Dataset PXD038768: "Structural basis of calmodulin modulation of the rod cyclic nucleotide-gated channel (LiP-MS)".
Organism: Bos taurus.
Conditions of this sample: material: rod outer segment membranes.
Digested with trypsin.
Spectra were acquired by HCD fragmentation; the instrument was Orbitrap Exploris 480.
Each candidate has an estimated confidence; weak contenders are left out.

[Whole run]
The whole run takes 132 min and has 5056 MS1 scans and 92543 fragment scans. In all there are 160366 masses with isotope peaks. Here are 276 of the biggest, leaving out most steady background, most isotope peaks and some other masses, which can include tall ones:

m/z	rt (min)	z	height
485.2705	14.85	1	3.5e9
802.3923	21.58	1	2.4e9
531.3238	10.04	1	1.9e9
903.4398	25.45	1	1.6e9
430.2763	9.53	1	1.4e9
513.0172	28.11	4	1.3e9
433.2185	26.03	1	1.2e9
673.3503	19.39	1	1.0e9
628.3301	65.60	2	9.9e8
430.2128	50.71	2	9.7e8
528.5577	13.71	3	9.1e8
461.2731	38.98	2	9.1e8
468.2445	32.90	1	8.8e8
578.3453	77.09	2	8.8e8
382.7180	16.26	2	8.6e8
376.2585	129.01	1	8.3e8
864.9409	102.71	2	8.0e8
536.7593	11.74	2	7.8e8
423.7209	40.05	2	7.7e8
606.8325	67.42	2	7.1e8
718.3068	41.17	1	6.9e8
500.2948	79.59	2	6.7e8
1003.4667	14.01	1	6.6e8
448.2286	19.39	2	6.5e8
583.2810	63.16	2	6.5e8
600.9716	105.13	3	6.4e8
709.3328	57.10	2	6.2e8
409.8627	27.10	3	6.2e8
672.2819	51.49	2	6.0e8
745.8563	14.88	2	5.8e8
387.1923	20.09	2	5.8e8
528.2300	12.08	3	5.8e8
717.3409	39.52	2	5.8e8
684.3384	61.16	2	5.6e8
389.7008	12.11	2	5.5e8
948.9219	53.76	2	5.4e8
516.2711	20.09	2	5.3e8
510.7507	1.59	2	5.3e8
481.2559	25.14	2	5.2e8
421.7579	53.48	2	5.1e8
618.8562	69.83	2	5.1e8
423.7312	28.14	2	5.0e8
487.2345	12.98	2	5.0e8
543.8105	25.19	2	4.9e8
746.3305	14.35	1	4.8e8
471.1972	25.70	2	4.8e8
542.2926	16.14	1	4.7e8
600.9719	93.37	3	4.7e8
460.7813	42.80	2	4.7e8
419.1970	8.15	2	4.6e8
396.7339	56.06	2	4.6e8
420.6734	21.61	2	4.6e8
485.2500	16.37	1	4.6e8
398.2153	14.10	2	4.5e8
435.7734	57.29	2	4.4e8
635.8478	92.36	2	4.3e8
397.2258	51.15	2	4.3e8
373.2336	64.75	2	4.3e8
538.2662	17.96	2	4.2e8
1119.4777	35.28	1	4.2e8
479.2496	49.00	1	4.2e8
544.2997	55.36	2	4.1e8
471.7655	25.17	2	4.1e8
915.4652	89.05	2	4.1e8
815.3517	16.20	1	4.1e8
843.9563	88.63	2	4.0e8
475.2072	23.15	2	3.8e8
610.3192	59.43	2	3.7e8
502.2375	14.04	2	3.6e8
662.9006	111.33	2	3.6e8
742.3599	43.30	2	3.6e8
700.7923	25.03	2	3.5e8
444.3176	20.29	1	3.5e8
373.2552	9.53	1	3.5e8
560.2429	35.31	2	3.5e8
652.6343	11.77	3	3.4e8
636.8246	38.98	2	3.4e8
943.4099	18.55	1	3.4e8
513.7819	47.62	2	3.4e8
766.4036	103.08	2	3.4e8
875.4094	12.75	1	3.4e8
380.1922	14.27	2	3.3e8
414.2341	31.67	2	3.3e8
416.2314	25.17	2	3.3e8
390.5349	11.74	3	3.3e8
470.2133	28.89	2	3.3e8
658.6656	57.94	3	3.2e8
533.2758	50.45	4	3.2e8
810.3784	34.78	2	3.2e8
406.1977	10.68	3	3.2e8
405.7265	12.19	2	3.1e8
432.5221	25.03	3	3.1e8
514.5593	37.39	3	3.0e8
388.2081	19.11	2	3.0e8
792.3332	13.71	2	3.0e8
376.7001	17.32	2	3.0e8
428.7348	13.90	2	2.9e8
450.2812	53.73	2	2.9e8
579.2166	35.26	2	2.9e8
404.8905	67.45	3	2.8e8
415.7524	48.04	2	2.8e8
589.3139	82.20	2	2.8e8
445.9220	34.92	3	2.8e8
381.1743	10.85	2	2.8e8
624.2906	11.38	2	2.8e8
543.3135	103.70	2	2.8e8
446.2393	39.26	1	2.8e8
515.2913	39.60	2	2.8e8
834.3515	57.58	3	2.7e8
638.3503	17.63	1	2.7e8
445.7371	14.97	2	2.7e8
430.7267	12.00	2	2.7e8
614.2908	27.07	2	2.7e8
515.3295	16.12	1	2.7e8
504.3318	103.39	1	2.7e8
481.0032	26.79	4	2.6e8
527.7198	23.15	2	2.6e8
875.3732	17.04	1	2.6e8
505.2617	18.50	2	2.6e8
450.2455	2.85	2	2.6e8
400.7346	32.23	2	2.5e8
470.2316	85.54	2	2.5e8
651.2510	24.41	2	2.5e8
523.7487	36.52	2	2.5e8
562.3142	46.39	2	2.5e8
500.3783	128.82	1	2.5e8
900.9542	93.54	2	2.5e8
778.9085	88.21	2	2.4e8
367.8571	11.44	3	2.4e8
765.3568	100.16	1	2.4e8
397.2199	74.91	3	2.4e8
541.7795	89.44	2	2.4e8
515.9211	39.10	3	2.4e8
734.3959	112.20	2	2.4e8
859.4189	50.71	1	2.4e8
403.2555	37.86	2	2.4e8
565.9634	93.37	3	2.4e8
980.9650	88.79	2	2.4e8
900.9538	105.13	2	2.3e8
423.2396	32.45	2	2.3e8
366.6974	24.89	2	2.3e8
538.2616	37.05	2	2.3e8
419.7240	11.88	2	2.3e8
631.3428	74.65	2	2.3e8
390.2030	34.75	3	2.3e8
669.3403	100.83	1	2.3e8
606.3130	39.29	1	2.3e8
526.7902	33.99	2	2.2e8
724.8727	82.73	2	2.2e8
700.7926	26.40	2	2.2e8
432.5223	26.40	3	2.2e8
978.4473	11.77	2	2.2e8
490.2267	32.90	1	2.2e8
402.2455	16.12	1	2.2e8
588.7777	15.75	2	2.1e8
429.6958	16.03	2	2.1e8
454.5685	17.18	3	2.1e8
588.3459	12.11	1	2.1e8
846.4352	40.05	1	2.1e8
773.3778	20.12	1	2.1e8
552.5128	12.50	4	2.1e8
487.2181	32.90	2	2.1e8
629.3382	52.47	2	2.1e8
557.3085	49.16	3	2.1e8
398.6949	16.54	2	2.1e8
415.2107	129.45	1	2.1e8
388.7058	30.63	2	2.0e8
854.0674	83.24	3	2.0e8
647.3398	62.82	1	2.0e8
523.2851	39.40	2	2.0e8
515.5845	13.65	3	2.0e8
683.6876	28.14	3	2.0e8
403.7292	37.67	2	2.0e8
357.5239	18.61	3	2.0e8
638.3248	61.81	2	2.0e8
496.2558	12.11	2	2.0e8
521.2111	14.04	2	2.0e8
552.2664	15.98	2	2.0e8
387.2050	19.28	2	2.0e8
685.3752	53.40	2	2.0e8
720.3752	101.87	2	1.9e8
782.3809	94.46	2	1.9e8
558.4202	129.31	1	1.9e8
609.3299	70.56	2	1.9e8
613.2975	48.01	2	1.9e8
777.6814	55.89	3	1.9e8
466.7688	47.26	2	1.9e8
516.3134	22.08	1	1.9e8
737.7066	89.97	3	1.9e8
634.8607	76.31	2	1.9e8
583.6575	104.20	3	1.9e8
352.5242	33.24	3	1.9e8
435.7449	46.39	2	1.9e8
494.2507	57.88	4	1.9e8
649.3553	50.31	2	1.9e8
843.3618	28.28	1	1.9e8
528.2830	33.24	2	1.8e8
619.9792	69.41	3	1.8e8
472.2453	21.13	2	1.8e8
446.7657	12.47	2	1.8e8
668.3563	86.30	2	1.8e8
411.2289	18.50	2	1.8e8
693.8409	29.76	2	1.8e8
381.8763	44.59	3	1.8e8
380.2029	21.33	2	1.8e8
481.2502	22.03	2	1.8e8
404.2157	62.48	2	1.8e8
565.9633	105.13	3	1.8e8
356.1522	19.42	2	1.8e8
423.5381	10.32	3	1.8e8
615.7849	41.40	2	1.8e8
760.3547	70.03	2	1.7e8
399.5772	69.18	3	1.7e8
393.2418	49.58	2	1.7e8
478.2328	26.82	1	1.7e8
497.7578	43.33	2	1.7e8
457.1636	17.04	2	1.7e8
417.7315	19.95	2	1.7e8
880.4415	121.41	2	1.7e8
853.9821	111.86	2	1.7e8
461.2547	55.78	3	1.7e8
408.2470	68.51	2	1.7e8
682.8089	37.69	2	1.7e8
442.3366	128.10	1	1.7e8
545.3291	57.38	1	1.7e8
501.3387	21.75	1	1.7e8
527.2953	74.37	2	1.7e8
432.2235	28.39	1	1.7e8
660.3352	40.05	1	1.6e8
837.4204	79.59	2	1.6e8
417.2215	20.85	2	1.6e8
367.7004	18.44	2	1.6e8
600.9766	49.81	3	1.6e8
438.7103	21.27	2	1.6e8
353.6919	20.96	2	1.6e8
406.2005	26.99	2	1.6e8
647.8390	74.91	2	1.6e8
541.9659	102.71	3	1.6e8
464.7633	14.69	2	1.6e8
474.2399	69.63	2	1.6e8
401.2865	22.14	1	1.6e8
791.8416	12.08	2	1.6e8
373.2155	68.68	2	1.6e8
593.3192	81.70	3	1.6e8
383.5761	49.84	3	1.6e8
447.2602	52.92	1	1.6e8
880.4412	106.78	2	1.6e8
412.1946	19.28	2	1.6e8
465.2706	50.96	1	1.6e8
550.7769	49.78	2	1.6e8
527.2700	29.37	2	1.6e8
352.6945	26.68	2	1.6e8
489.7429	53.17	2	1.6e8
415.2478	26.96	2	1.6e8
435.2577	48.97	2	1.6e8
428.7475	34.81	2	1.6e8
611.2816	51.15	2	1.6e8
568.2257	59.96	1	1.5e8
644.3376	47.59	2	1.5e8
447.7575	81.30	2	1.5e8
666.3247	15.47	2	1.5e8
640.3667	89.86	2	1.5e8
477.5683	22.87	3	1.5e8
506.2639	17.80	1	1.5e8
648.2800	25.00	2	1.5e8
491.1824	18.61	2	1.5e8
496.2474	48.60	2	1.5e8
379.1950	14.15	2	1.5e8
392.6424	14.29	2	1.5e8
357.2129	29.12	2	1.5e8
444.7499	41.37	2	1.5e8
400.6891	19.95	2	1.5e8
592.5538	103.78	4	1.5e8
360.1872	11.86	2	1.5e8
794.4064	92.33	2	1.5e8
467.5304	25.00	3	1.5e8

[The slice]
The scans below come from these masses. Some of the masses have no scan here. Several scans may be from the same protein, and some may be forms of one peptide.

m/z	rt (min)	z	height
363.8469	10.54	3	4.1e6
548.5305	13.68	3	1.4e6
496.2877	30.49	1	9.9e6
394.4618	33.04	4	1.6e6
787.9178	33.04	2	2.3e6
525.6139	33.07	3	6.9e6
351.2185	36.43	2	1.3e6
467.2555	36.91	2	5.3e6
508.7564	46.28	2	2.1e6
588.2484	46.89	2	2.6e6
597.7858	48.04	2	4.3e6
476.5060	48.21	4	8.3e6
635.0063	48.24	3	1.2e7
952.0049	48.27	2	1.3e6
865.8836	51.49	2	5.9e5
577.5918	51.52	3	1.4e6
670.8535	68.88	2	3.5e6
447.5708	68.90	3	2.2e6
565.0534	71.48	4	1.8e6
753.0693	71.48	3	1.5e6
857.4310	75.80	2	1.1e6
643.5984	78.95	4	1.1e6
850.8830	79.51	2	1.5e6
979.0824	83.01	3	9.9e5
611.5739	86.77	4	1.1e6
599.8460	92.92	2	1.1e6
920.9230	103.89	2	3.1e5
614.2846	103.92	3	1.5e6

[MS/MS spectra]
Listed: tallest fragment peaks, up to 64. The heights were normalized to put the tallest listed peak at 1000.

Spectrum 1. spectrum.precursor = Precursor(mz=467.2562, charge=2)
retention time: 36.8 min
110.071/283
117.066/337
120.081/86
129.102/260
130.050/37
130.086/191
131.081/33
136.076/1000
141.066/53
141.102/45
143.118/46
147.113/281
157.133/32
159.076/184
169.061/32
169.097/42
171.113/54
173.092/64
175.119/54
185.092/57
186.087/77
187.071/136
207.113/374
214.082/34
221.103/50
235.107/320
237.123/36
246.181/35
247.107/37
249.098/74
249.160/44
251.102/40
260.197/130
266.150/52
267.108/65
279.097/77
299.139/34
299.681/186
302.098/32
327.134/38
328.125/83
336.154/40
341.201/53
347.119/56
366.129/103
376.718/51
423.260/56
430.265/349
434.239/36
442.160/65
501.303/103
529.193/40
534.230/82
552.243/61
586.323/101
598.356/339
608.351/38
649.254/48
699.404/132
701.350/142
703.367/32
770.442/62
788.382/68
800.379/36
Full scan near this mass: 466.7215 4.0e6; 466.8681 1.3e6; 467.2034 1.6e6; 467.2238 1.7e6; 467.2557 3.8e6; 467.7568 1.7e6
Annotated peaks: y1-H2O at 129.102; y1-NH3 at 130.086; imm. Y at 136.076; internal PA-CO at 141.102; y1 at 147.113; internal PA at 169.097; internal AT at 173.092; internal PS at 185.092; a2 at 207.113; b2 at 235.107; y2 at 246.181; internal PAP at 266.150; y6++ at 299.681; b3 at 336.154; y7-H2O++ at 341.201; y8-H2O++ at 376.718; y4 at 430.265; y5 at 501.303; y6 at 598.356; y7 at 699.404; y8 at 770.442
Interpretation: YATPAPSVK - secure
From: Dihydropyrimidinase-related protein 1 (CRMP1, A0AAA9TEG5)

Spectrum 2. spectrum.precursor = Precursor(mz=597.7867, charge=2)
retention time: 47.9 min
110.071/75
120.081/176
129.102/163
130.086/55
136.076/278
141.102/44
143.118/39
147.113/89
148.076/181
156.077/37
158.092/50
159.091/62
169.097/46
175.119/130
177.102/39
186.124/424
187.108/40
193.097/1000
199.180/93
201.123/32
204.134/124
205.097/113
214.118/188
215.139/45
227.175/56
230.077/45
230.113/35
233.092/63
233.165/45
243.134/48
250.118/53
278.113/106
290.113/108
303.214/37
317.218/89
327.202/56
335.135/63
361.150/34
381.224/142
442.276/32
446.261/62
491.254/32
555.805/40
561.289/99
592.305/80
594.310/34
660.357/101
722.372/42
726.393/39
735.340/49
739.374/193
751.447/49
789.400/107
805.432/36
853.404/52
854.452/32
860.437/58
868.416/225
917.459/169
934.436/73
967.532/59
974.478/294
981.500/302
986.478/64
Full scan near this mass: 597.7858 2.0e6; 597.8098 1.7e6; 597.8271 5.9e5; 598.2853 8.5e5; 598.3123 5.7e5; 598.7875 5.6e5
Annotated peaks: y1-H2O at 129.102; y1-NH3 at 130.086; imm. Y at 136.076; y1 at 147.113; y2-H2O at 186.124; y2-NH3 at 187.108; a1 at 193.097; y2 at 204.134; internal EL-CO at 215.139; internal EL at 243.134; a2 at 250.118; b2 at 278.113; y3 at 317.218; b3 at 335.135; y4 at 446.261; y5 at 561.289; y6 at 660.357; y7 at 789.400; y8 at 860.437; y9 at 917.459; y10 at 974.478
Interpretation: [Carbamidomethyl]-YGGAEVDELGK - probable
From: Phosphatidylethanolamine-binding protein 1 (PEBP1, P13696)

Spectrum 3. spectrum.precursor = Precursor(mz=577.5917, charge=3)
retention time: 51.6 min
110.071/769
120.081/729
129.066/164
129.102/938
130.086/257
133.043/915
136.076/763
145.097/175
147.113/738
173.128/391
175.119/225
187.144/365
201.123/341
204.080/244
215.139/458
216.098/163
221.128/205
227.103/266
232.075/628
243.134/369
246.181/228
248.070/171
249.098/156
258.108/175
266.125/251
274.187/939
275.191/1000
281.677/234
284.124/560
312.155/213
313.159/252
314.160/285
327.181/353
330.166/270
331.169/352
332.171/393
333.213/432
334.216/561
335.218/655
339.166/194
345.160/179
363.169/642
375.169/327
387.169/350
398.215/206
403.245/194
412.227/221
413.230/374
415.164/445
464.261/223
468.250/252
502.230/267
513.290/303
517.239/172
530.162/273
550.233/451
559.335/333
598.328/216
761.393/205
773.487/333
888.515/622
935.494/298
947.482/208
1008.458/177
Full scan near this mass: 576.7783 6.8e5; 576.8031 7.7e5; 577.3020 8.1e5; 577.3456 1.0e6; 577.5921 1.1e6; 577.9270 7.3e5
Annotated peaks: imm. H at 110.071; imm. F at 120.081; y1-H2O at 129.102; y1-NH3 at 130.086; imm. C(cam) at 133.043; imm. Y at 136.076; y1 at 147.113; a2 at 173.128; b2 at 201.123; y3 at 398.215; y5 at 598.328; y6 at 761.393; y8 at 1008.458
Interpretation: LSC[Carbamidomethyl]TFNSC[Carbamidomethyl]YTVNHK - probable
From: Sodium channel regulatory subunit beta-2 (SCN2B, E1B757)

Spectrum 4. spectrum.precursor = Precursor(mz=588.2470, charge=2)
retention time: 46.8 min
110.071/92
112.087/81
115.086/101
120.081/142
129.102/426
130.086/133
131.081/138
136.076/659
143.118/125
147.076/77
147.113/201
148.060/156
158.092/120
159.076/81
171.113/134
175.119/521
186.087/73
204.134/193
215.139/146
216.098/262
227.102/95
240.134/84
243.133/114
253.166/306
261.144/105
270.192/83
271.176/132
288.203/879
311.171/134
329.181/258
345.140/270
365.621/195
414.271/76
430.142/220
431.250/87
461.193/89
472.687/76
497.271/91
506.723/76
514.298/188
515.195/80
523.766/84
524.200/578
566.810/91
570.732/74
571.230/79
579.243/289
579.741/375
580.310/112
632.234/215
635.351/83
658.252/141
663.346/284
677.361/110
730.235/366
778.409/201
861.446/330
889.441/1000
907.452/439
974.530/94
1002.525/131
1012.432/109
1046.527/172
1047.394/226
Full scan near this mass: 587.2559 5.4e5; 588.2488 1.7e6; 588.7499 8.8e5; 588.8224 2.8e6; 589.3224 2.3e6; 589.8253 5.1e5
Annotated peaks: y1-H2O at 129.102; y1-NH3 at 130.086; imm. Y at 136.076; y1 at 147.113; y2 at 204.134; parent-H2O++ at 579.243; parent-H2O++ isotope at 579.741; b7 at 730.235; y10 at 1012.432
Interpretation: YGGAEVDELGK and a calcium ion in place of two protons (+37.947 Da), position not fixed by the fragments - uncertain
From: Phosphatidylethanolamine-binding protein 1 (PEBP1, P13696), if the peptide is right

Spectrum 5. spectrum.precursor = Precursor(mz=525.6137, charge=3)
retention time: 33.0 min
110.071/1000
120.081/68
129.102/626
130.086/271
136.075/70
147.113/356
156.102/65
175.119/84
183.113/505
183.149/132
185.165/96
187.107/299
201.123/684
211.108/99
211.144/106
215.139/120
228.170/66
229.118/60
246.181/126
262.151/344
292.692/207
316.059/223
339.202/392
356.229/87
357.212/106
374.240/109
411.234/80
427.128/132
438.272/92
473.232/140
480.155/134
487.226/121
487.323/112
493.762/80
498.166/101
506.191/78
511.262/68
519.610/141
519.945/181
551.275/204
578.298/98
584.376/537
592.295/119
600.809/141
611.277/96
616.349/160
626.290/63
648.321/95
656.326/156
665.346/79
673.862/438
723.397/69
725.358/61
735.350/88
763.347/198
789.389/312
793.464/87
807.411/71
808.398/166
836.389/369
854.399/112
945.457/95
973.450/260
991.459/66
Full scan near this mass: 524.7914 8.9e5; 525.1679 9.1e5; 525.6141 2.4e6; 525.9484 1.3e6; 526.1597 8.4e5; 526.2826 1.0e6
Annotated peaks: imm. H at 110.071; y1-H2O at 129.102; y1-NH3 at 130.086; y1 at 147.113; internal PL-CO at 183.149; a2 at 201.123; b2-H2O at 211.108; internal PL at 211.144; y2-H2O at 228.170; b2 at 229.118; y2 at 246.181; y5++ at 292.692; internal PLQ at 339.202; y3-H2O at 356.229; y3-NH3 at 357.212; y3 at 374.240; y10+++ at 411.234; internal PLQV at 438.272; b8-H2O++ at 487.226; y4 at 487.323; internal ERPQ at 511.262; parent-H2O+++ at 519.610; parent-H2O+++ isotope at 519.945; y5 at 584.376; b10-H2O++ at 592.295; b5-H2O at 611.277; y10++ at 616.349; b11-H2O++ at 656.326; y11-NH3++ at 665.346; y11++ at 673.862; y12++ at 723.397; b7-H2O at 836.389; b7 at 854.399; b8-H2O at 973.450; b8 at 991.459
Interpretation: EVDERPQHPLQVK - secure
From: Phosphatidylethanolamine-binding protein 1 (PEBP1, P13696)

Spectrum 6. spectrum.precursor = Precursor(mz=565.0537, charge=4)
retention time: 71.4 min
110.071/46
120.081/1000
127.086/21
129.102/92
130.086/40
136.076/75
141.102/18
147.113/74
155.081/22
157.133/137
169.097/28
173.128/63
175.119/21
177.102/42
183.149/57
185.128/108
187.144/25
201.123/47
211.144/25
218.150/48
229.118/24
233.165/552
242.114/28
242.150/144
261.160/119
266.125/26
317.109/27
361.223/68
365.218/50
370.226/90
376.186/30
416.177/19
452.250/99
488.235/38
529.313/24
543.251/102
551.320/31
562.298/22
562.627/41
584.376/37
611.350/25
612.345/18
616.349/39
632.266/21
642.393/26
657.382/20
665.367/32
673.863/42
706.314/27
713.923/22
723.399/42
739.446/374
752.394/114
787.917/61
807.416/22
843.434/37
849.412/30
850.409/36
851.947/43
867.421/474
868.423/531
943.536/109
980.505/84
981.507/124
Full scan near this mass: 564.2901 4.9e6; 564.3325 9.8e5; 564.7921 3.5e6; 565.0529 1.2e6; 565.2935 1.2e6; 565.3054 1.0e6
Relative to scan 5, the neutral mass is about 682.37 Da heavier. Recurring here: that scan's y1, y5, y10++, y11++ and y12++.
Annotated peaks: imm. H at 110.071; y1-H2O at 129.102; y1-NH3 at 130.086; y1 at 147.113; b3 at 242.114; y6++ at 361.223; y5 at 584.376; y10++ at 616.349; b7-H2O at 665.367; y11++ at 673.863; y12++ at 723.399; y13++ at 787.917; y14-NH3++ at 843.434; y14++ at 851.947
Interpretation: SGPLSLQEVDERPQHPLQVK - probable
From: Phosphatidylethanolamine-binding protein 1 (PEBP1, P13696)

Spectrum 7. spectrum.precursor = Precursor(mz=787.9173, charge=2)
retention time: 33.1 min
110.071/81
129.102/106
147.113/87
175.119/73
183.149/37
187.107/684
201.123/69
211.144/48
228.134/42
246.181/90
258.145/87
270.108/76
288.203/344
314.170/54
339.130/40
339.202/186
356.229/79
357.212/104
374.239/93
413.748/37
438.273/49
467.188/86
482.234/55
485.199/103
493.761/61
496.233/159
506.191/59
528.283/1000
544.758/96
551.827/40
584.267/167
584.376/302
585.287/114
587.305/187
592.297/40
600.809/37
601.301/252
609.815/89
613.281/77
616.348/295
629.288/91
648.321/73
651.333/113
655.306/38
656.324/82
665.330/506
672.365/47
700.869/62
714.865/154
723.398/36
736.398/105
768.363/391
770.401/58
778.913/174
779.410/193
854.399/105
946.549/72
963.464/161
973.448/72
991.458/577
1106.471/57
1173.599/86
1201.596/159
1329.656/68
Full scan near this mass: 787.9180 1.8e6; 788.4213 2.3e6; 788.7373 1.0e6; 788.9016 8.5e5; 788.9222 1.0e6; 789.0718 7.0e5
Same neutral mass as scan 5, in a different charge state and at about the same time. Shared peaks include scan 5's b7, b8, y1, y2, y3, y5, y10++ and y12++.
Annotated peaks: imm. H at 110.071; y1-H2O at 129.102; y1 at 147.113; internal PL-CO at 183.149; a2 at 201.123; internal PL at 211.144; internal QV at 228.134; y2 at 246.181; internal PLQ at 339.202; y3-H2O at 356.229; y3-NH3 at 357.212; y3 at 374.239; internal PLQV at 438.273; b8++ at 496.233; b9++ at 544.758; y9++ at 551.827; y5 at 584.376; b10-H2O++ at 592.297; b10++ at 601.301; y10++ at 616.348; b5 at 629.288; b11-H2O++ at 656.324; b11++ at 665.330; b12++ at 714.865; y12++ at 723.398; parent-H2O++ at 778.913; parent-NH3++ at 779.410; b7 at 854.399; y8 at 946.549; a8 at 963.464; b8-H2O at 973.448; b8 at 991.458; a10 at 1173.599; b10 at 1201.596; b11 at 1329.656
Interpretation: EVDERPQHPLQVK - secure
From: Phosphatidylethanolamine-binding protein 1 (PEBP1, P13696)

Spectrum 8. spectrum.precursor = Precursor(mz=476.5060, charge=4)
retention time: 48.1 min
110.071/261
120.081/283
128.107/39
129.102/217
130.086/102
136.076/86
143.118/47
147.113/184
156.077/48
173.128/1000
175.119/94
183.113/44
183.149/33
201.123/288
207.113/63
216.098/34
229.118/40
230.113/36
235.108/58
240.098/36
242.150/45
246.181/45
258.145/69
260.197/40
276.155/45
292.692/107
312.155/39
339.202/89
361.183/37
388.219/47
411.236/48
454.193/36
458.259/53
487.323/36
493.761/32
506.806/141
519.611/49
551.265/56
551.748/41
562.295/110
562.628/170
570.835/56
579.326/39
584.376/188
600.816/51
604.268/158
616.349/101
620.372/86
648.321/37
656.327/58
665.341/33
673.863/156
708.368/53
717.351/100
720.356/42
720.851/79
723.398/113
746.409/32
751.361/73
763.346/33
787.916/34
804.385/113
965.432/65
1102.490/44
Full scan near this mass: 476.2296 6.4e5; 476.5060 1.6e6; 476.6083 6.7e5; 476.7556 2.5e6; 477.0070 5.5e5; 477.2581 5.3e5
Compared with scan 7, this peptide measures about 328.17 Da heavier. The peaks in common include that scan's y1, y2, y5, y10++ and y12++.
Annotated peaks: imm. H at 110.071; y1-H2O at 129.102; y1-NH3 at 130.086; y1 at 147.113; a2 at 173.128; b2-H2O at 183.113; b2 at 201.123; internal EV at 229.118; internal LQ at 242.150; y2 at 246.181; y5++ at 292.692; b3-NH3 at 312.155; internal PLQ at 339.202; y10+++ at 411.236; y4 at 487.323; y5 at 584.376; y10++ at 616.349; y11++ at 673.863; y12++ at 723.398; y13++ at 787.916
Interpretation: SLQEVDERPQHPLQVK - secure
From: Phosphatidylethanolamine-binding protein 1 (PEBP1, P13696)

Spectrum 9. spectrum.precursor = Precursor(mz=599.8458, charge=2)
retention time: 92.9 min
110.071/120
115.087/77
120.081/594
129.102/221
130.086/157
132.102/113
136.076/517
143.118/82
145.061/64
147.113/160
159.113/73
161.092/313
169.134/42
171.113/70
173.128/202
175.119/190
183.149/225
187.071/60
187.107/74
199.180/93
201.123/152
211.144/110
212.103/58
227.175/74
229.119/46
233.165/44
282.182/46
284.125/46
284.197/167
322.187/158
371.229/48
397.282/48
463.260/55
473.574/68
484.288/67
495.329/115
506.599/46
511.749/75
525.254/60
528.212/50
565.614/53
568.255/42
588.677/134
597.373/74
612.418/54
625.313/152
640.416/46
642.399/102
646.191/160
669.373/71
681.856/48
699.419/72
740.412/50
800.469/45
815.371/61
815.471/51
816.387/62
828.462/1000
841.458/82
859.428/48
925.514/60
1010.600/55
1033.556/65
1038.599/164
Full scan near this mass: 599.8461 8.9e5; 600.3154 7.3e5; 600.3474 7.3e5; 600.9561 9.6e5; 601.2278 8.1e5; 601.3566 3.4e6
Annotated peaks: imm. F at 120.081; y2 at 161.092; internal PIA at 282.182; internal GEP at 284.125; y4 at 371.229; b9++ at 463.260; b5 at 495.329; b6 at 642.399; b7 at 699.419; a8 at 800.469; b8 at 828.462; b9 at 925.514; a10 at 1010.600; b10 at 1038.599
Interpretation: KGPLVFGEPIAA - secure
From: Dihydropyrimidinase-related protein 1 (CRMP1, A0AAA9TEG5)

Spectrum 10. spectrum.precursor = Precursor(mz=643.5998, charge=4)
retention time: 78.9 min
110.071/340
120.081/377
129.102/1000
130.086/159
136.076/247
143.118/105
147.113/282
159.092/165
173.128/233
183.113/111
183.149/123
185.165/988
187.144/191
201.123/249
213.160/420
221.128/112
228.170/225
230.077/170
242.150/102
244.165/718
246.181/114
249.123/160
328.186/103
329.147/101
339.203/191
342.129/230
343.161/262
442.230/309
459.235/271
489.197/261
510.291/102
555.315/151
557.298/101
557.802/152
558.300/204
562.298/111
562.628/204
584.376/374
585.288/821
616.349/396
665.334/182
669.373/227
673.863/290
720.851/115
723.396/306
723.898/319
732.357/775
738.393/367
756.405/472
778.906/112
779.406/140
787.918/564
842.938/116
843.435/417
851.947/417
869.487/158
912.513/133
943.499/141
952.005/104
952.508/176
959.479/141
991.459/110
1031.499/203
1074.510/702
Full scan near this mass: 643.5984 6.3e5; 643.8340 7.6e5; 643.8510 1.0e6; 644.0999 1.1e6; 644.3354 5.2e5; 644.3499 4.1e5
Relative to scan 6, this peptide measures about 314.18 Da heavier. The peaks in common include scan 6's y1, y5, y10++, y11++, y12++, y13++ and y14++.
Annotated peaks: imm. H at 110.071; y1-H2O at 129.102; y1-NH3 at 130.086; y1 at 147.113; imm. W at 159.092; y2-H2O at 228.170; y4++ at 244.165; y2 at 246.181; internal PLQ at 339.203; b4 at 459.235; y5 at 584.376; y10++ at 616.349; b6 at 669.373; y11++ at 673.863; y12++ at 723.396; y12++ isotope at 723.898; b7-H2O at 738.393; b7 at 756.405; y13-H2O++ at 778.906; y13-NH3++ at 779.406; y13++ at 787.918; y14-H2O++ at 842.938; y14-NH3++ at 843.435; y14++ at 851.947; b8 at 869.487; y16-NH3++ at 943.499; y16++ at 952.005; y16++ isotope at 952.508
Interpretation: KWSGPLSLQEVDERPQHPLQVK - secure
From: Phosphatidylethanolamine-binding protein 1 (PEBP1, P13696)

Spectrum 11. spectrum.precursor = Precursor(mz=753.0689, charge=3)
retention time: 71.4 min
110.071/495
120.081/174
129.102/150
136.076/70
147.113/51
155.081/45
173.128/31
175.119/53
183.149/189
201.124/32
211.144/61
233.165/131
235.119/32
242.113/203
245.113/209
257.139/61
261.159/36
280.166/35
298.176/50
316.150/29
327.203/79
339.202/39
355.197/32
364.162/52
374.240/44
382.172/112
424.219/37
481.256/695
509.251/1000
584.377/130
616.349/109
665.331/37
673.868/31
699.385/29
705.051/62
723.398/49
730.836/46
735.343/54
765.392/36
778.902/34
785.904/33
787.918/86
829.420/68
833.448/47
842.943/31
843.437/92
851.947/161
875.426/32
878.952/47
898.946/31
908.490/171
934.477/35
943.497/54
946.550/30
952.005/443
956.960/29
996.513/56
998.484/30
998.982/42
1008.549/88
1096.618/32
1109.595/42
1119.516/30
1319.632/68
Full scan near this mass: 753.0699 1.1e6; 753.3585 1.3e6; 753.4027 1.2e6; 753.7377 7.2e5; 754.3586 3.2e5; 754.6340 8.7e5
Same neutral mass as scan 6, in a different charge state and at about the same time. Recurring here: that scan's b3, y1, y5, y10++, y11++, y12++, y13++ and y14++.
Annotated peaks: imm. H at 110.071; y1-H2O at 129.102; y1 at 147.113; b3 at 242.113; internal PLS-H2O at 280.166; internal PLS at 298.176; a4 at 327.203; internal PLQ at 339.202; b4 at 355.197; y3 at 374.240; b5-H2O at 424.219; y5 at 584.377; y10++ at 616.349; y11++ at 673.868; y18+++ at 705.051; y12++ at 723.398; y13++ at 787.918; y14-H2O++ at 842.943; y14-NH3++ at 843.437; y14++ at 851.947; y15++ at 908.490; y16-NH3++ at 943.497; y8 at 946.550; y16++ at 952.005; y17++ at 1008.549
Interpretation: SGPLSLQEVDERPQHPLQVK - secure
From: Phosphatidylethanolamine-binding protein 1 (PEBP1, P13696)

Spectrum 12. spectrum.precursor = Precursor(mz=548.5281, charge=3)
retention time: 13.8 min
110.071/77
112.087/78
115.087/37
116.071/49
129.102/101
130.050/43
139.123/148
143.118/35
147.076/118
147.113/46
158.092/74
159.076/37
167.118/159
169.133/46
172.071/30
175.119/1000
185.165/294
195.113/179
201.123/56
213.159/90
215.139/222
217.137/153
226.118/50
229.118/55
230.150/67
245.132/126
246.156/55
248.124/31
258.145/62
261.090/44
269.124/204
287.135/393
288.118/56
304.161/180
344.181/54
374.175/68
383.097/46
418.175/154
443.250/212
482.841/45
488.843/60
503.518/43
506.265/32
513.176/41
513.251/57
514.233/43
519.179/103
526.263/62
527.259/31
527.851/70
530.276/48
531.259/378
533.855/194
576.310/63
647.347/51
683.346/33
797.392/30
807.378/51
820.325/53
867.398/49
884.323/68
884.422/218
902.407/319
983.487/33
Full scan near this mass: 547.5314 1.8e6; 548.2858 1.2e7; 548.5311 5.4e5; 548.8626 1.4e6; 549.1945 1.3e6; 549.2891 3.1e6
Annotated peaks: none
Interpretation: no reliable match

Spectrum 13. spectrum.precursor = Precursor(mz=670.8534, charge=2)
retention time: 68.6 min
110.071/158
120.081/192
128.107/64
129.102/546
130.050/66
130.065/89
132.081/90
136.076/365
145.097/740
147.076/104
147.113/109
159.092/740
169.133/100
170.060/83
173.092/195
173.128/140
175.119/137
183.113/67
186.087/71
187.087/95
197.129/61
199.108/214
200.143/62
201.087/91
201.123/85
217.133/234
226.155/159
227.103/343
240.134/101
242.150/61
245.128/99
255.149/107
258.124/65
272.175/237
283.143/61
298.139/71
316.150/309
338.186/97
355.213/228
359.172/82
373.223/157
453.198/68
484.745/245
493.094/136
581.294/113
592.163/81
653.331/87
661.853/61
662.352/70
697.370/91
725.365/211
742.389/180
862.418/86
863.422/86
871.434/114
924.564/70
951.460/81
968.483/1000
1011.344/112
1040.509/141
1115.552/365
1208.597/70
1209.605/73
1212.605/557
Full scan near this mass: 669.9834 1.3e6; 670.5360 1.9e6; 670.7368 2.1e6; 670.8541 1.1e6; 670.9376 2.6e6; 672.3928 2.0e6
Annotated peaks: imm. F at 120.081; imm. Y at 136.076; y1 at 175.119; b2 at 226.155; b3-H2O at 355.213; b3 at 373.223; y7++ at 484.745; parent-H2O++ at 661.853; parent-H2O++ isotope at 662.352; y5-NH3 at 725.365; y5 at 742.389; y6 at 871.434; y7-NH3 at 951.460; y7 at 968.483; y8 at 1115.552; y9 at 1212.605
Interpretation: KPFPEYLYQR - secure
From: Dihydropyrimidinase-related protein 1 (CRMP1, A0AAA9TEG5)

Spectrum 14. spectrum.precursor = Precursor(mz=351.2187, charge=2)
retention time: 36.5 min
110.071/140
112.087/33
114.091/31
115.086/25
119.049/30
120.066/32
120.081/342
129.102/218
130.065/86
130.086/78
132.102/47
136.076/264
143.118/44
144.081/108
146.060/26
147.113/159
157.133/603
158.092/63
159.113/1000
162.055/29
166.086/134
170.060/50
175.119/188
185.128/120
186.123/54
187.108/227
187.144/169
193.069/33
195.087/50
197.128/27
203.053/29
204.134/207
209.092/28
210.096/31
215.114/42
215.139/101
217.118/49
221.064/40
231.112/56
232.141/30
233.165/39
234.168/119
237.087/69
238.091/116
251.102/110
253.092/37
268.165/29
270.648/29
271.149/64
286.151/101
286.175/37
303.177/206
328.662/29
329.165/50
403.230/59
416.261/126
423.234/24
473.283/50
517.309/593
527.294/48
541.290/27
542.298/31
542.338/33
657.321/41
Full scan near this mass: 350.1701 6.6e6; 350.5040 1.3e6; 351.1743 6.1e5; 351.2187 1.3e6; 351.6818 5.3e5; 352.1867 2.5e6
Annotated peaks: imm. R-NH3 at 112.087; a2 at 157.133; y1-NH3 at 158.092; y1 at 175.119; b2 at 185.128; y2-NH3 at 215.114; y2 at 232.141; b3-H2O at 268.165; y3-NH3 at 286.151; b3 at 286.175; y3 at 303.177; y4 at 416.261; y5 at 517.309
Interpretation: AITIAGR - favoured
From: Dihydropyrimidinase-related protein 1 (CRMP1, A0AAA9TEG5), if the peptide is right

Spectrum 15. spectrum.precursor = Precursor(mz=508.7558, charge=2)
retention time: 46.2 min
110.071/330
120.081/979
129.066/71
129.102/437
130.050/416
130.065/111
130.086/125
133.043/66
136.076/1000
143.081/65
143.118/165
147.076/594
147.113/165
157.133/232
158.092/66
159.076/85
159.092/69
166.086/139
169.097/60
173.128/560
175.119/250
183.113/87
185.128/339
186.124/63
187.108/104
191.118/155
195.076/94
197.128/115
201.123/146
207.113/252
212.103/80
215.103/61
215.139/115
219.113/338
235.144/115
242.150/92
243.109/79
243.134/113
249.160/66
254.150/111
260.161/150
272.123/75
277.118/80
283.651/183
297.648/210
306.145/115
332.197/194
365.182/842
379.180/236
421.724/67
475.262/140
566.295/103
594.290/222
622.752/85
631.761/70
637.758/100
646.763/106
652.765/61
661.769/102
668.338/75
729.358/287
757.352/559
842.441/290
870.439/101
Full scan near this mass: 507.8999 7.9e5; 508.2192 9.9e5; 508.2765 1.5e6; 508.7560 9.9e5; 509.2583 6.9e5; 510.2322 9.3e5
Annotated peaks: imm. H at 110.071; y1-H2O at 129.066; y1-NH3 at 130.050; imm. Y at 136.076; y1 at 147.076; imm. W at 159.092; y2-H2O at 242.150; y2-NH3 at 243.134; y2 at 260.161; b4++ at 297.648; b5++ at 379.180; a4 at 566.295; b4 at 594.290; a5 at 729.358; b5 at 757.352; a6 at 842.441; b6 at 870.439
Interpretation: HRNWYIQ - favoured
From: ADP-ribosylation factor 1 (ARF1, P84080) (or a close relative), if the peptide is right

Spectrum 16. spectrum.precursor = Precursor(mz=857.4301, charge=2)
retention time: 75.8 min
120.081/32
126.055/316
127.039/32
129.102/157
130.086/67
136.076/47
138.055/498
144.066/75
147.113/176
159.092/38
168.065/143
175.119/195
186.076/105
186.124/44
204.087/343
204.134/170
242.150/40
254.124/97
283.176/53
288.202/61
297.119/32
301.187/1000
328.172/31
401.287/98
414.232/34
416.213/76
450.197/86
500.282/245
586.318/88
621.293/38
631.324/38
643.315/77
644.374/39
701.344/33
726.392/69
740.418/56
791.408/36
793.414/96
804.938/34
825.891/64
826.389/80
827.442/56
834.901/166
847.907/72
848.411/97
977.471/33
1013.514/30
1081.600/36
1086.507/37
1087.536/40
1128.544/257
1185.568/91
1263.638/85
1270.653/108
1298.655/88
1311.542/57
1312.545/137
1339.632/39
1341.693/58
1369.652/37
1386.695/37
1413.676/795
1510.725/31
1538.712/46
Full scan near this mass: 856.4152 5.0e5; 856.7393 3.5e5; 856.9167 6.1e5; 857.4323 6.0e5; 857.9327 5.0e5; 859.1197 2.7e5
Annotated peaks: y1-H2O at 129.102; y1-NH3 at 130.086; y1 at 147.113; imm. W at 159.092; y2-H2O at 186.124; y2 at 204.134; y3-H2O at 283.176; y3 at 301.187; b2 at 328.172; y4 at 416.213; y6 at 586.318; y7 at 701.344; b6 at 726.392; b7 at 827.442; b8 at 1013.514; b9 at 1128.544; b10 at 1185.568; a11 at 1270.653; b11 at 1298.655; y13-NH3 at 1369.652; y13 at 1386.695; b12 at 1413.676; b13 at 1510.725
Interpretation: [Carbamidomethyl]-NRPTSITWDGLDPGK - favoured
From: Phosphatidylethanolamine-binding protein 1 (PEBP1, P13696), if the peptide is right

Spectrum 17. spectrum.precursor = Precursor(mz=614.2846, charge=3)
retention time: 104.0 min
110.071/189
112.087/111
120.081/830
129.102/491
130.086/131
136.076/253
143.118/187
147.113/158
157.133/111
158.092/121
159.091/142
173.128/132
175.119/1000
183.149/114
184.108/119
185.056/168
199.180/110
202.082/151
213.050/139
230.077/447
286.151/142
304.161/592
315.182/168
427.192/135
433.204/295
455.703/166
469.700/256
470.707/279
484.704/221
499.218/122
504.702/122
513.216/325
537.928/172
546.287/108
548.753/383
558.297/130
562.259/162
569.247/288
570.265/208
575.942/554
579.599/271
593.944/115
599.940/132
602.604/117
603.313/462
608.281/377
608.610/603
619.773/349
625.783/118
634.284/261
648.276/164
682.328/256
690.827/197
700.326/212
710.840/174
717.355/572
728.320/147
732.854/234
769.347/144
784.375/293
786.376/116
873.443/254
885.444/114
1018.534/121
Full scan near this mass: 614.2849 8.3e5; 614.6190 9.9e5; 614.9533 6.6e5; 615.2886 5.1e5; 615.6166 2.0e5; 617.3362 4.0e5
Annotated peaks: imm. R-NH3 at 112.087; imm. F at 120.081; y1-NH3 at 158.092; y1 at 175.119; a2 at 202.082; b2-NH3 at 213.050; b2 at 230.077; y2-H2O at 286.151; y2 at 304.161; y3 at 433.204; y14+++ at 537.928; y4 at 546.287; y10++ at 569.247; y15+++ at 575.942; y5 at 603.313; parent-H2O+++ at 608.281; parent-NH3+++ at 608.610; y11++ at 625.783; y12++ at 682.328; y6-NH3 at 700.326; y6 at 717.355; y13++ at 732.854; y8 at 873.443
Interpretation: DNFTLIPEGVNGIEER, carrying a calcium ion in place of two protons (+37.947 Da) at an undetermined site - probable
From: Dihydropyrimidinase-related protein 1 (CRMP1, A0AAA9TEG5)

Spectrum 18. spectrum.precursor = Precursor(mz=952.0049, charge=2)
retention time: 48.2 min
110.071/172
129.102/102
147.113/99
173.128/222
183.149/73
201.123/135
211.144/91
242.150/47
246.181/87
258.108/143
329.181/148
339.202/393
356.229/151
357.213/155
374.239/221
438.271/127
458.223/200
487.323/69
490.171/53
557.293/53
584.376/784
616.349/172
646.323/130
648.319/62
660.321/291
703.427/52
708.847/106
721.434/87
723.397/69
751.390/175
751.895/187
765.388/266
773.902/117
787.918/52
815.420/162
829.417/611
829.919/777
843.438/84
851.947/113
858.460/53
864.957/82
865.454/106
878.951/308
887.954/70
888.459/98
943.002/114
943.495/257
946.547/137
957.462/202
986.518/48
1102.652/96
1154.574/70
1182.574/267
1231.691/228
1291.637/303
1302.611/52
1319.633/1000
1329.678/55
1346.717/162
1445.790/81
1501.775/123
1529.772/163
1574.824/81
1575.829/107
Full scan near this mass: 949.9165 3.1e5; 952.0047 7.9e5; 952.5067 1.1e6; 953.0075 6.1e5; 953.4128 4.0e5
The same neutral mass as scan 8, in a different charge state and at about the same time. Shared peaks include scan 8's b2, y1, y2, y4, y5, y10++, y12++ and y13++.
Annotated peaks: imm. H at 110.071; y1-H2O at 129.102; y1 at 147.113; a2 at 173.128; internal PL-CO at 183.149; b2 at 201.123; internal PL at 211.144; internal LQ at 242.150; y2 at 246.181; internal QE at 258.108; b3 at 329.181; internal PLQ at 339.202; y3-H2O at 356.229; y3-NH3 at 357.213; y3 at 374.239; internal PLQV at 438.271; b4 at 458.223; y4 at 487.323; b5 at 557.293; y5 at 584.376; y10++ at 616.349; b11++ at 660.321; b12++ at 708.847; y6 at 721.434; y12++ at 723.397; b13++ at 765.388; y13++ at 787.918; b14++ at 829.417; b14++ isotope at 829.919; y14-NH3++ at 843.438; y14++ at 851.947; b15++ at 878.951; parent-H2O++ at 943.002; parent-NH3++ at 943.495; y8 at 946.547; b8 at 957.462; y9 at 1102.652; a10 at 1154.574; b10 at 1182.574; y10 at 1231.691; a11 at 1291.637; b11-NH3 at 1302.611; b11 at 1319.633; y11-NH3 at 1329.678; y11 at 1346.717; y12 at 1445.790; a13 at 1501.775; b13 at 1529.772; y13 at 1574.824; y13 isotope at 1575.829
Interpretation: SLQEVDERPQHPLQVK - secure
From: Phosphatidylethanolamine-binding protein 1 (PEBP1, P13696)

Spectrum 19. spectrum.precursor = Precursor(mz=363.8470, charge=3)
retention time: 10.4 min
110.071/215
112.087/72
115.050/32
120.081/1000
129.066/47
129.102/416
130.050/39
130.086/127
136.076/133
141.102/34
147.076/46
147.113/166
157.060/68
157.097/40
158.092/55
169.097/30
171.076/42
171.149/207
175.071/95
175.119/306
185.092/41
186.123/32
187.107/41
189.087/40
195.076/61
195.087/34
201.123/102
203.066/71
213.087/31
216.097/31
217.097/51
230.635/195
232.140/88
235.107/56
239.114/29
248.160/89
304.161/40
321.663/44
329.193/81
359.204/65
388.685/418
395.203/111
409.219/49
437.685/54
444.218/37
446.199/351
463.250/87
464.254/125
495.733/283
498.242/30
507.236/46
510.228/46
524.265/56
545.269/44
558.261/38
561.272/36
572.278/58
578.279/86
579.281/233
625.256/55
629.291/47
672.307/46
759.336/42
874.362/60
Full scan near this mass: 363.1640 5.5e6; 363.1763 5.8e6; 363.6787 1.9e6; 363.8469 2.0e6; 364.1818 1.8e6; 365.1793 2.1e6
Annotated peaks: imm. R-NH3 at 112.087; y1-NH3 at 158.092; a2 at 171.149; y1 at 175.119; y3++ at 230.635; y2 at 304.161; y6++ at 388.685; y7-NH3++ at 437.685; y7++ at 446.199; y8++ at 495.733; parent++ at 545.269; y4-NH3 at 558.261; y5-NH3 at 672.307; y6-NH3 at 759.336; y7-NH3 at 874.362
Interpretation: VVDSNDRER - secure
From: ADP-ribosylation factor 1 (ARF1, P84080) (or a close relative)

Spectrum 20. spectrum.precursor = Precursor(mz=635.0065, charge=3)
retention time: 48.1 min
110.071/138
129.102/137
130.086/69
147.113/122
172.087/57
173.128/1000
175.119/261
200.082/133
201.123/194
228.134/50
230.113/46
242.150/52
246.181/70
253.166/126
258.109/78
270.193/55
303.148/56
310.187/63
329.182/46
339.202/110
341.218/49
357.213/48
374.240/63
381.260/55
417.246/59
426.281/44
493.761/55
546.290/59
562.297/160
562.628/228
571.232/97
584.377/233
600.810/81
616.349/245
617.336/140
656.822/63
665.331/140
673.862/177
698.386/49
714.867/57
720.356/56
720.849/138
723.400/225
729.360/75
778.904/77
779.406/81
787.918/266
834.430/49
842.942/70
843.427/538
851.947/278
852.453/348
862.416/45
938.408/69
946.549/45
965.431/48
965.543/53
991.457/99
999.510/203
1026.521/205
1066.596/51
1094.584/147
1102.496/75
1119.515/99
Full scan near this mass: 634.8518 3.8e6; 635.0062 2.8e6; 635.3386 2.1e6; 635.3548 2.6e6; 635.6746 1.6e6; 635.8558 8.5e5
The same neutral mass as scan 18, at another charge and at about the same time. The peaks in common include that scan's y2, y3, y5, y8, y10++, y12++, y13++ and y14++.
Annotated peaks: imm. H at 110.071; y1-H2O at 129.102; y1-NH3 at 130.086; y1 at 147.113; a2 at 173.128; b2 at 201.123; internal QV at 228.134; internal QE-CO at 230.113; internal LQ at 242.150; y2 at 246.181; internal QE at 258.109; b3 at 329.182; internal PLQ at 339.202; internal LQV at 341.218; y3-NH3 at 357.213; y3 at 374.240; y5 at 584.377; y10++ at 616.349; y11++ at 673.862; y12++ at 723.400; y13-NH3++ at 779.406; y13++ at 787.918; y14-H2O++ at 842.942; y14-NH3++ at 843.427; y14++ at 851.947; y14++ isotope at 852.453; y8 at 946.549
Interpretation: SLQEVDERPQHPLQVK - secure
From: Phosphatidylethanolamine-binding protein 1 (PEBP1, P13696)

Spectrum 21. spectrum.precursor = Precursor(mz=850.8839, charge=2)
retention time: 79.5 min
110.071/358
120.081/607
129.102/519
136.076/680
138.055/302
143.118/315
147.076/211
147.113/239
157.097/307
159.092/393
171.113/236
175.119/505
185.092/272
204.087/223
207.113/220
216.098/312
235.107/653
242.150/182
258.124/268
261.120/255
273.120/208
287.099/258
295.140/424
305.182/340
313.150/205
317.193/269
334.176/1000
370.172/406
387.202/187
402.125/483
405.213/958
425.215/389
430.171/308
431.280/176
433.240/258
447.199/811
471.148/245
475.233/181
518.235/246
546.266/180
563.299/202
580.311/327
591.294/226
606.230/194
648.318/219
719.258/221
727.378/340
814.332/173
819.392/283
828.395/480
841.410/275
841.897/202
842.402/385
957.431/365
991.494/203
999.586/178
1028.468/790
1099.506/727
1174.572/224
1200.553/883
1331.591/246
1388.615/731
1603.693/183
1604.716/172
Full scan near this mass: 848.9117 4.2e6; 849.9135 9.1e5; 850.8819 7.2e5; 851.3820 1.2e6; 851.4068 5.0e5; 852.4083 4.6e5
Annotated peaks: imm. F at 120.081; y1-H2O at 129.102; y1 at 147.113; a2 at 157.097; b2 at 185.092; internal SQG at 273.120; b3-H2O at 295.140; y3 at 305.182; b3 at 313.150; b4 at 370.172; y4 at 433.240; y5 at 580.311; y6 at 727.378; y7 at 842.402; y8 at 957.431; y9 at 1028.468; y10 at 1099.506; y11 at 1200.553; y12 at 1331.591; y13 at 1388.615; y15 at 1603.693
Interpretation: PSQGMTAADDFFQGTK - secure
From: Dihydropyrimidinase-related protein 1 (CRMP1, A0AAA9TEG5)

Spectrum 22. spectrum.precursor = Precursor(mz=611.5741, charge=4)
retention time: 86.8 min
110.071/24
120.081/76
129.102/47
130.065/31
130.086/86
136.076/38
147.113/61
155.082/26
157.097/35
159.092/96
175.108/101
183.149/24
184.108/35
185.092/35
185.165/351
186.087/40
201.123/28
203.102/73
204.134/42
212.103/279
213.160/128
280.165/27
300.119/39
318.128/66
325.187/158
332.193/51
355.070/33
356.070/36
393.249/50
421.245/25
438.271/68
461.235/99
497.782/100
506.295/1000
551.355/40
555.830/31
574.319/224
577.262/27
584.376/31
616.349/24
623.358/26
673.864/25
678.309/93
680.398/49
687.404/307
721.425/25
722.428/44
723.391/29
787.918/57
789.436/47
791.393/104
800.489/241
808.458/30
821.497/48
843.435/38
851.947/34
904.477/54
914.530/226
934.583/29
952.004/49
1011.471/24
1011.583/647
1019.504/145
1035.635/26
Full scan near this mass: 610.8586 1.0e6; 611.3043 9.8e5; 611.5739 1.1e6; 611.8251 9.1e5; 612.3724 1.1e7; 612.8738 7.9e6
Against scan 10, this peptide measures about 128.10 Da lighter. Shared peaks include that scan's y1, y5, y10++, y11++, y12++, y13++, y14++ and y16++.
Annotated peaks: imm. H at 110.071; y1-H2O at 129.102; y1-NH3 at 130.086; y1 at 147.113; imm. W at 159.092; y5 at 584.376; y10++ at 616.349; y11++ at 673.864; y12++ at 723.391; y13++ at 787.918; y14-NH3++ at 843.435; y14++ at 851.947; y16++ at 952.004
Interpretation: WSGPLSLQEVDERPQHPLQVK - probable
From: Phosphatidylethanolamine-binding protein 1 (PEBP1, P13696)
Looks chimeric with: IVPNILLEQGK, charge 2, m/z 612.37; its peaks: y2 at 204.134; b2 at 213.160; y3 at 332.193; y4 at 461.235; y5 at 574.319; y6 at 687.404; y7 at 800.489; y8 at 914.530; y9 at 1011.583

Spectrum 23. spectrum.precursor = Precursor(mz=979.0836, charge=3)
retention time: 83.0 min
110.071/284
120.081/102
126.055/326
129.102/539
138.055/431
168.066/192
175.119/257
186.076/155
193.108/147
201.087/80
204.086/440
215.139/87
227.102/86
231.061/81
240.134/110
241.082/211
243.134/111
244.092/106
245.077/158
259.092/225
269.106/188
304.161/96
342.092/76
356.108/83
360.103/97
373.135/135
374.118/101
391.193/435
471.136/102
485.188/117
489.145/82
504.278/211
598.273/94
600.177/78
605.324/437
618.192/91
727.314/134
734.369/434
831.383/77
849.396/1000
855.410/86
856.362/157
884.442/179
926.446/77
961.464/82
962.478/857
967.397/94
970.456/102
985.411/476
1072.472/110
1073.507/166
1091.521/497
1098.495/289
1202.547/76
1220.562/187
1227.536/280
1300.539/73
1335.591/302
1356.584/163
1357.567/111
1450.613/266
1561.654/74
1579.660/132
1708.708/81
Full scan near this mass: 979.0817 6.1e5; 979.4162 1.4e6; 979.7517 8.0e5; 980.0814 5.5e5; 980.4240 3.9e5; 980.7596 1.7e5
Annotated peaks: y1 at 175.119; internal AE at 201.087; internal TL at 215.139; internal PE at 227.102; internal DD at 231.061; internal EE-H2O at 241.082; internal EL at 243.134; b3 at 244.092; internal ED at 245.077; internal EE at 259.092; y2 at 304.161; internal EDD-H2O at 342.092; internal EED-H2O at 356.108; internal EDD at 360.103; b4 at 373.135; internal EED at 374.118; y3 at 391.193; internal PEEE at 485.188; internal EEDD at 489.145; y4 at 504.278; internal PEEEL at 598.273; y5 at 605.324; internal PEEELE at 727.314; y6 at 734.369; y7-H2O at 831.383; y7 at 849.396; b8 at 856.362; y8 at 962.478; b9-H2O at 967.397; b9 at 985.411; y9-H2O at 1073.507; y9 at 1091.521; b10 at 1098.495; y10-H2O at 1202.547; y10 at 1220.562; b11 at 1227.536; y11 at 1335.591; b12 at 1356.584; y12 at 1450.613; y13-H2O at 1561.654; y13 at 1579.660; y14 at 1708.708
Interpretation: GDAEKPEEELEEEDDEELDETLSER - secure
From: Mitochondrial import receptor subunit TOM22 homolog (TOMM22, A6QPI6)

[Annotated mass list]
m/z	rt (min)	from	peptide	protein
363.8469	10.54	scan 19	VVDSNDRER	ARF1 (or a close relative)
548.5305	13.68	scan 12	no label	-
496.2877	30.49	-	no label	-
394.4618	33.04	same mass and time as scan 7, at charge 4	EVDERPQHPLQVK	PEBP1
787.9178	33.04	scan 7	EVDERPQHPLQVK	PEBP1
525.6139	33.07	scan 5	EVDERPQHPLQVK	PEBP1
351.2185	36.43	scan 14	AITIAGR (uncertain)	CRMP1, if the peptide is right
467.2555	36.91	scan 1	YATPAPSVK	CRMP1
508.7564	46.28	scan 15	HRNWYIQ (uncertain)	ARF1 (or a close relative), if the peptide is right
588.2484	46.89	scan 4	YGGAEVDELGK with a calcium ion in place of two protons (+37.947 Da); the site is not settled (only a guess)	PEBP1, if the peptide is right
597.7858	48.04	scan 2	[Carbamidomethyl]-YGGAEVDELGK	PEBP1
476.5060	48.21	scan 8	SLQEVDERPQHPLQVK	PEBP1
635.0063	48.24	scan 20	SLQEVDERPQHPLQVK	PEBP1
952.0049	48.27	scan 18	SLQEVDERPQHPLQVK	PEBP1
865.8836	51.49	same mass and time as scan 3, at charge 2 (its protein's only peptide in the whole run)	LSC[Carbamidomethyl]TFNSC[Carbamidomethyl]YTVNHK	SCN2B (rests on one peptide)
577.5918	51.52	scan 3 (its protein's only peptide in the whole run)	LSC[Carbamidomethyl]TFNSC[Carbamidomethyl]YTVNHK	SCN2B (rests on one peptide)
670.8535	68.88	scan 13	KPFPEYLYQR	CRMP1
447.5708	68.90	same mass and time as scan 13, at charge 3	KPFPEYLYQR	CRMP1
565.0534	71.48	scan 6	SGPLSLQEVDERPQHPLQVK	PEBP1
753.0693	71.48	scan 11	SGPLSLQEVDERPQHPLQVK	PEBP1
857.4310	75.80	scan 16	[Carbamidomethyl]-NRPTSITWDGLDPGK (uncertain)	PEBP1, if the peptide is right
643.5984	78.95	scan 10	KWSGPLSLQEVDERPQHPLQVK	PEBP1
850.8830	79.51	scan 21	PSQGMTAADDFFQGTK	CRMP1
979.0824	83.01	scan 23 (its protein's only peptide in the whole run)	GDAEKPEEELEEEDDEELDETLSER	TOMM22 (rests on one peptide)
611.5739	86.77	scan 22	WSGPLSLQEVDERPQHPLQVK	PEBP1
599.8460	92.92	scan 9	KGPLVFGEPIAA	CRMP1
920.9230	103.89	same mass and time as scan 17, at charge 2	DNFTLIPEGVNGIEER with a calcium ion in place of two protons (+37.947 Da) (unlocalised)	CRMP1
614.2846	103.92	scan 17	DNFTLIPEGVNGIEER plus a calcium ion in place of two protons (+37.947 Da), site not determined	CRMP1

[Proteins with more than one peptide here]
- Scans 1, 9, 13, 17 and 21: 5 peptides of Dihydropyrimidinase-related protein 1 (CRMP1, A0AAA9TEG5). These scans cover residues 193-208, 384-395, 460-475, 586-595 and 626-634 of its 686 residues. Scan 14 may belong here too.
- Scans 2, 5, 6, 7, 8, 10, 11, 18, 20 and 22: 6 peptides of Phosphatidylethanolamine-binding protein 1 (PEBP1, P13696). These scans cover residues 7-39 of its 187 residues. Scans 4 and 16 may belong here too.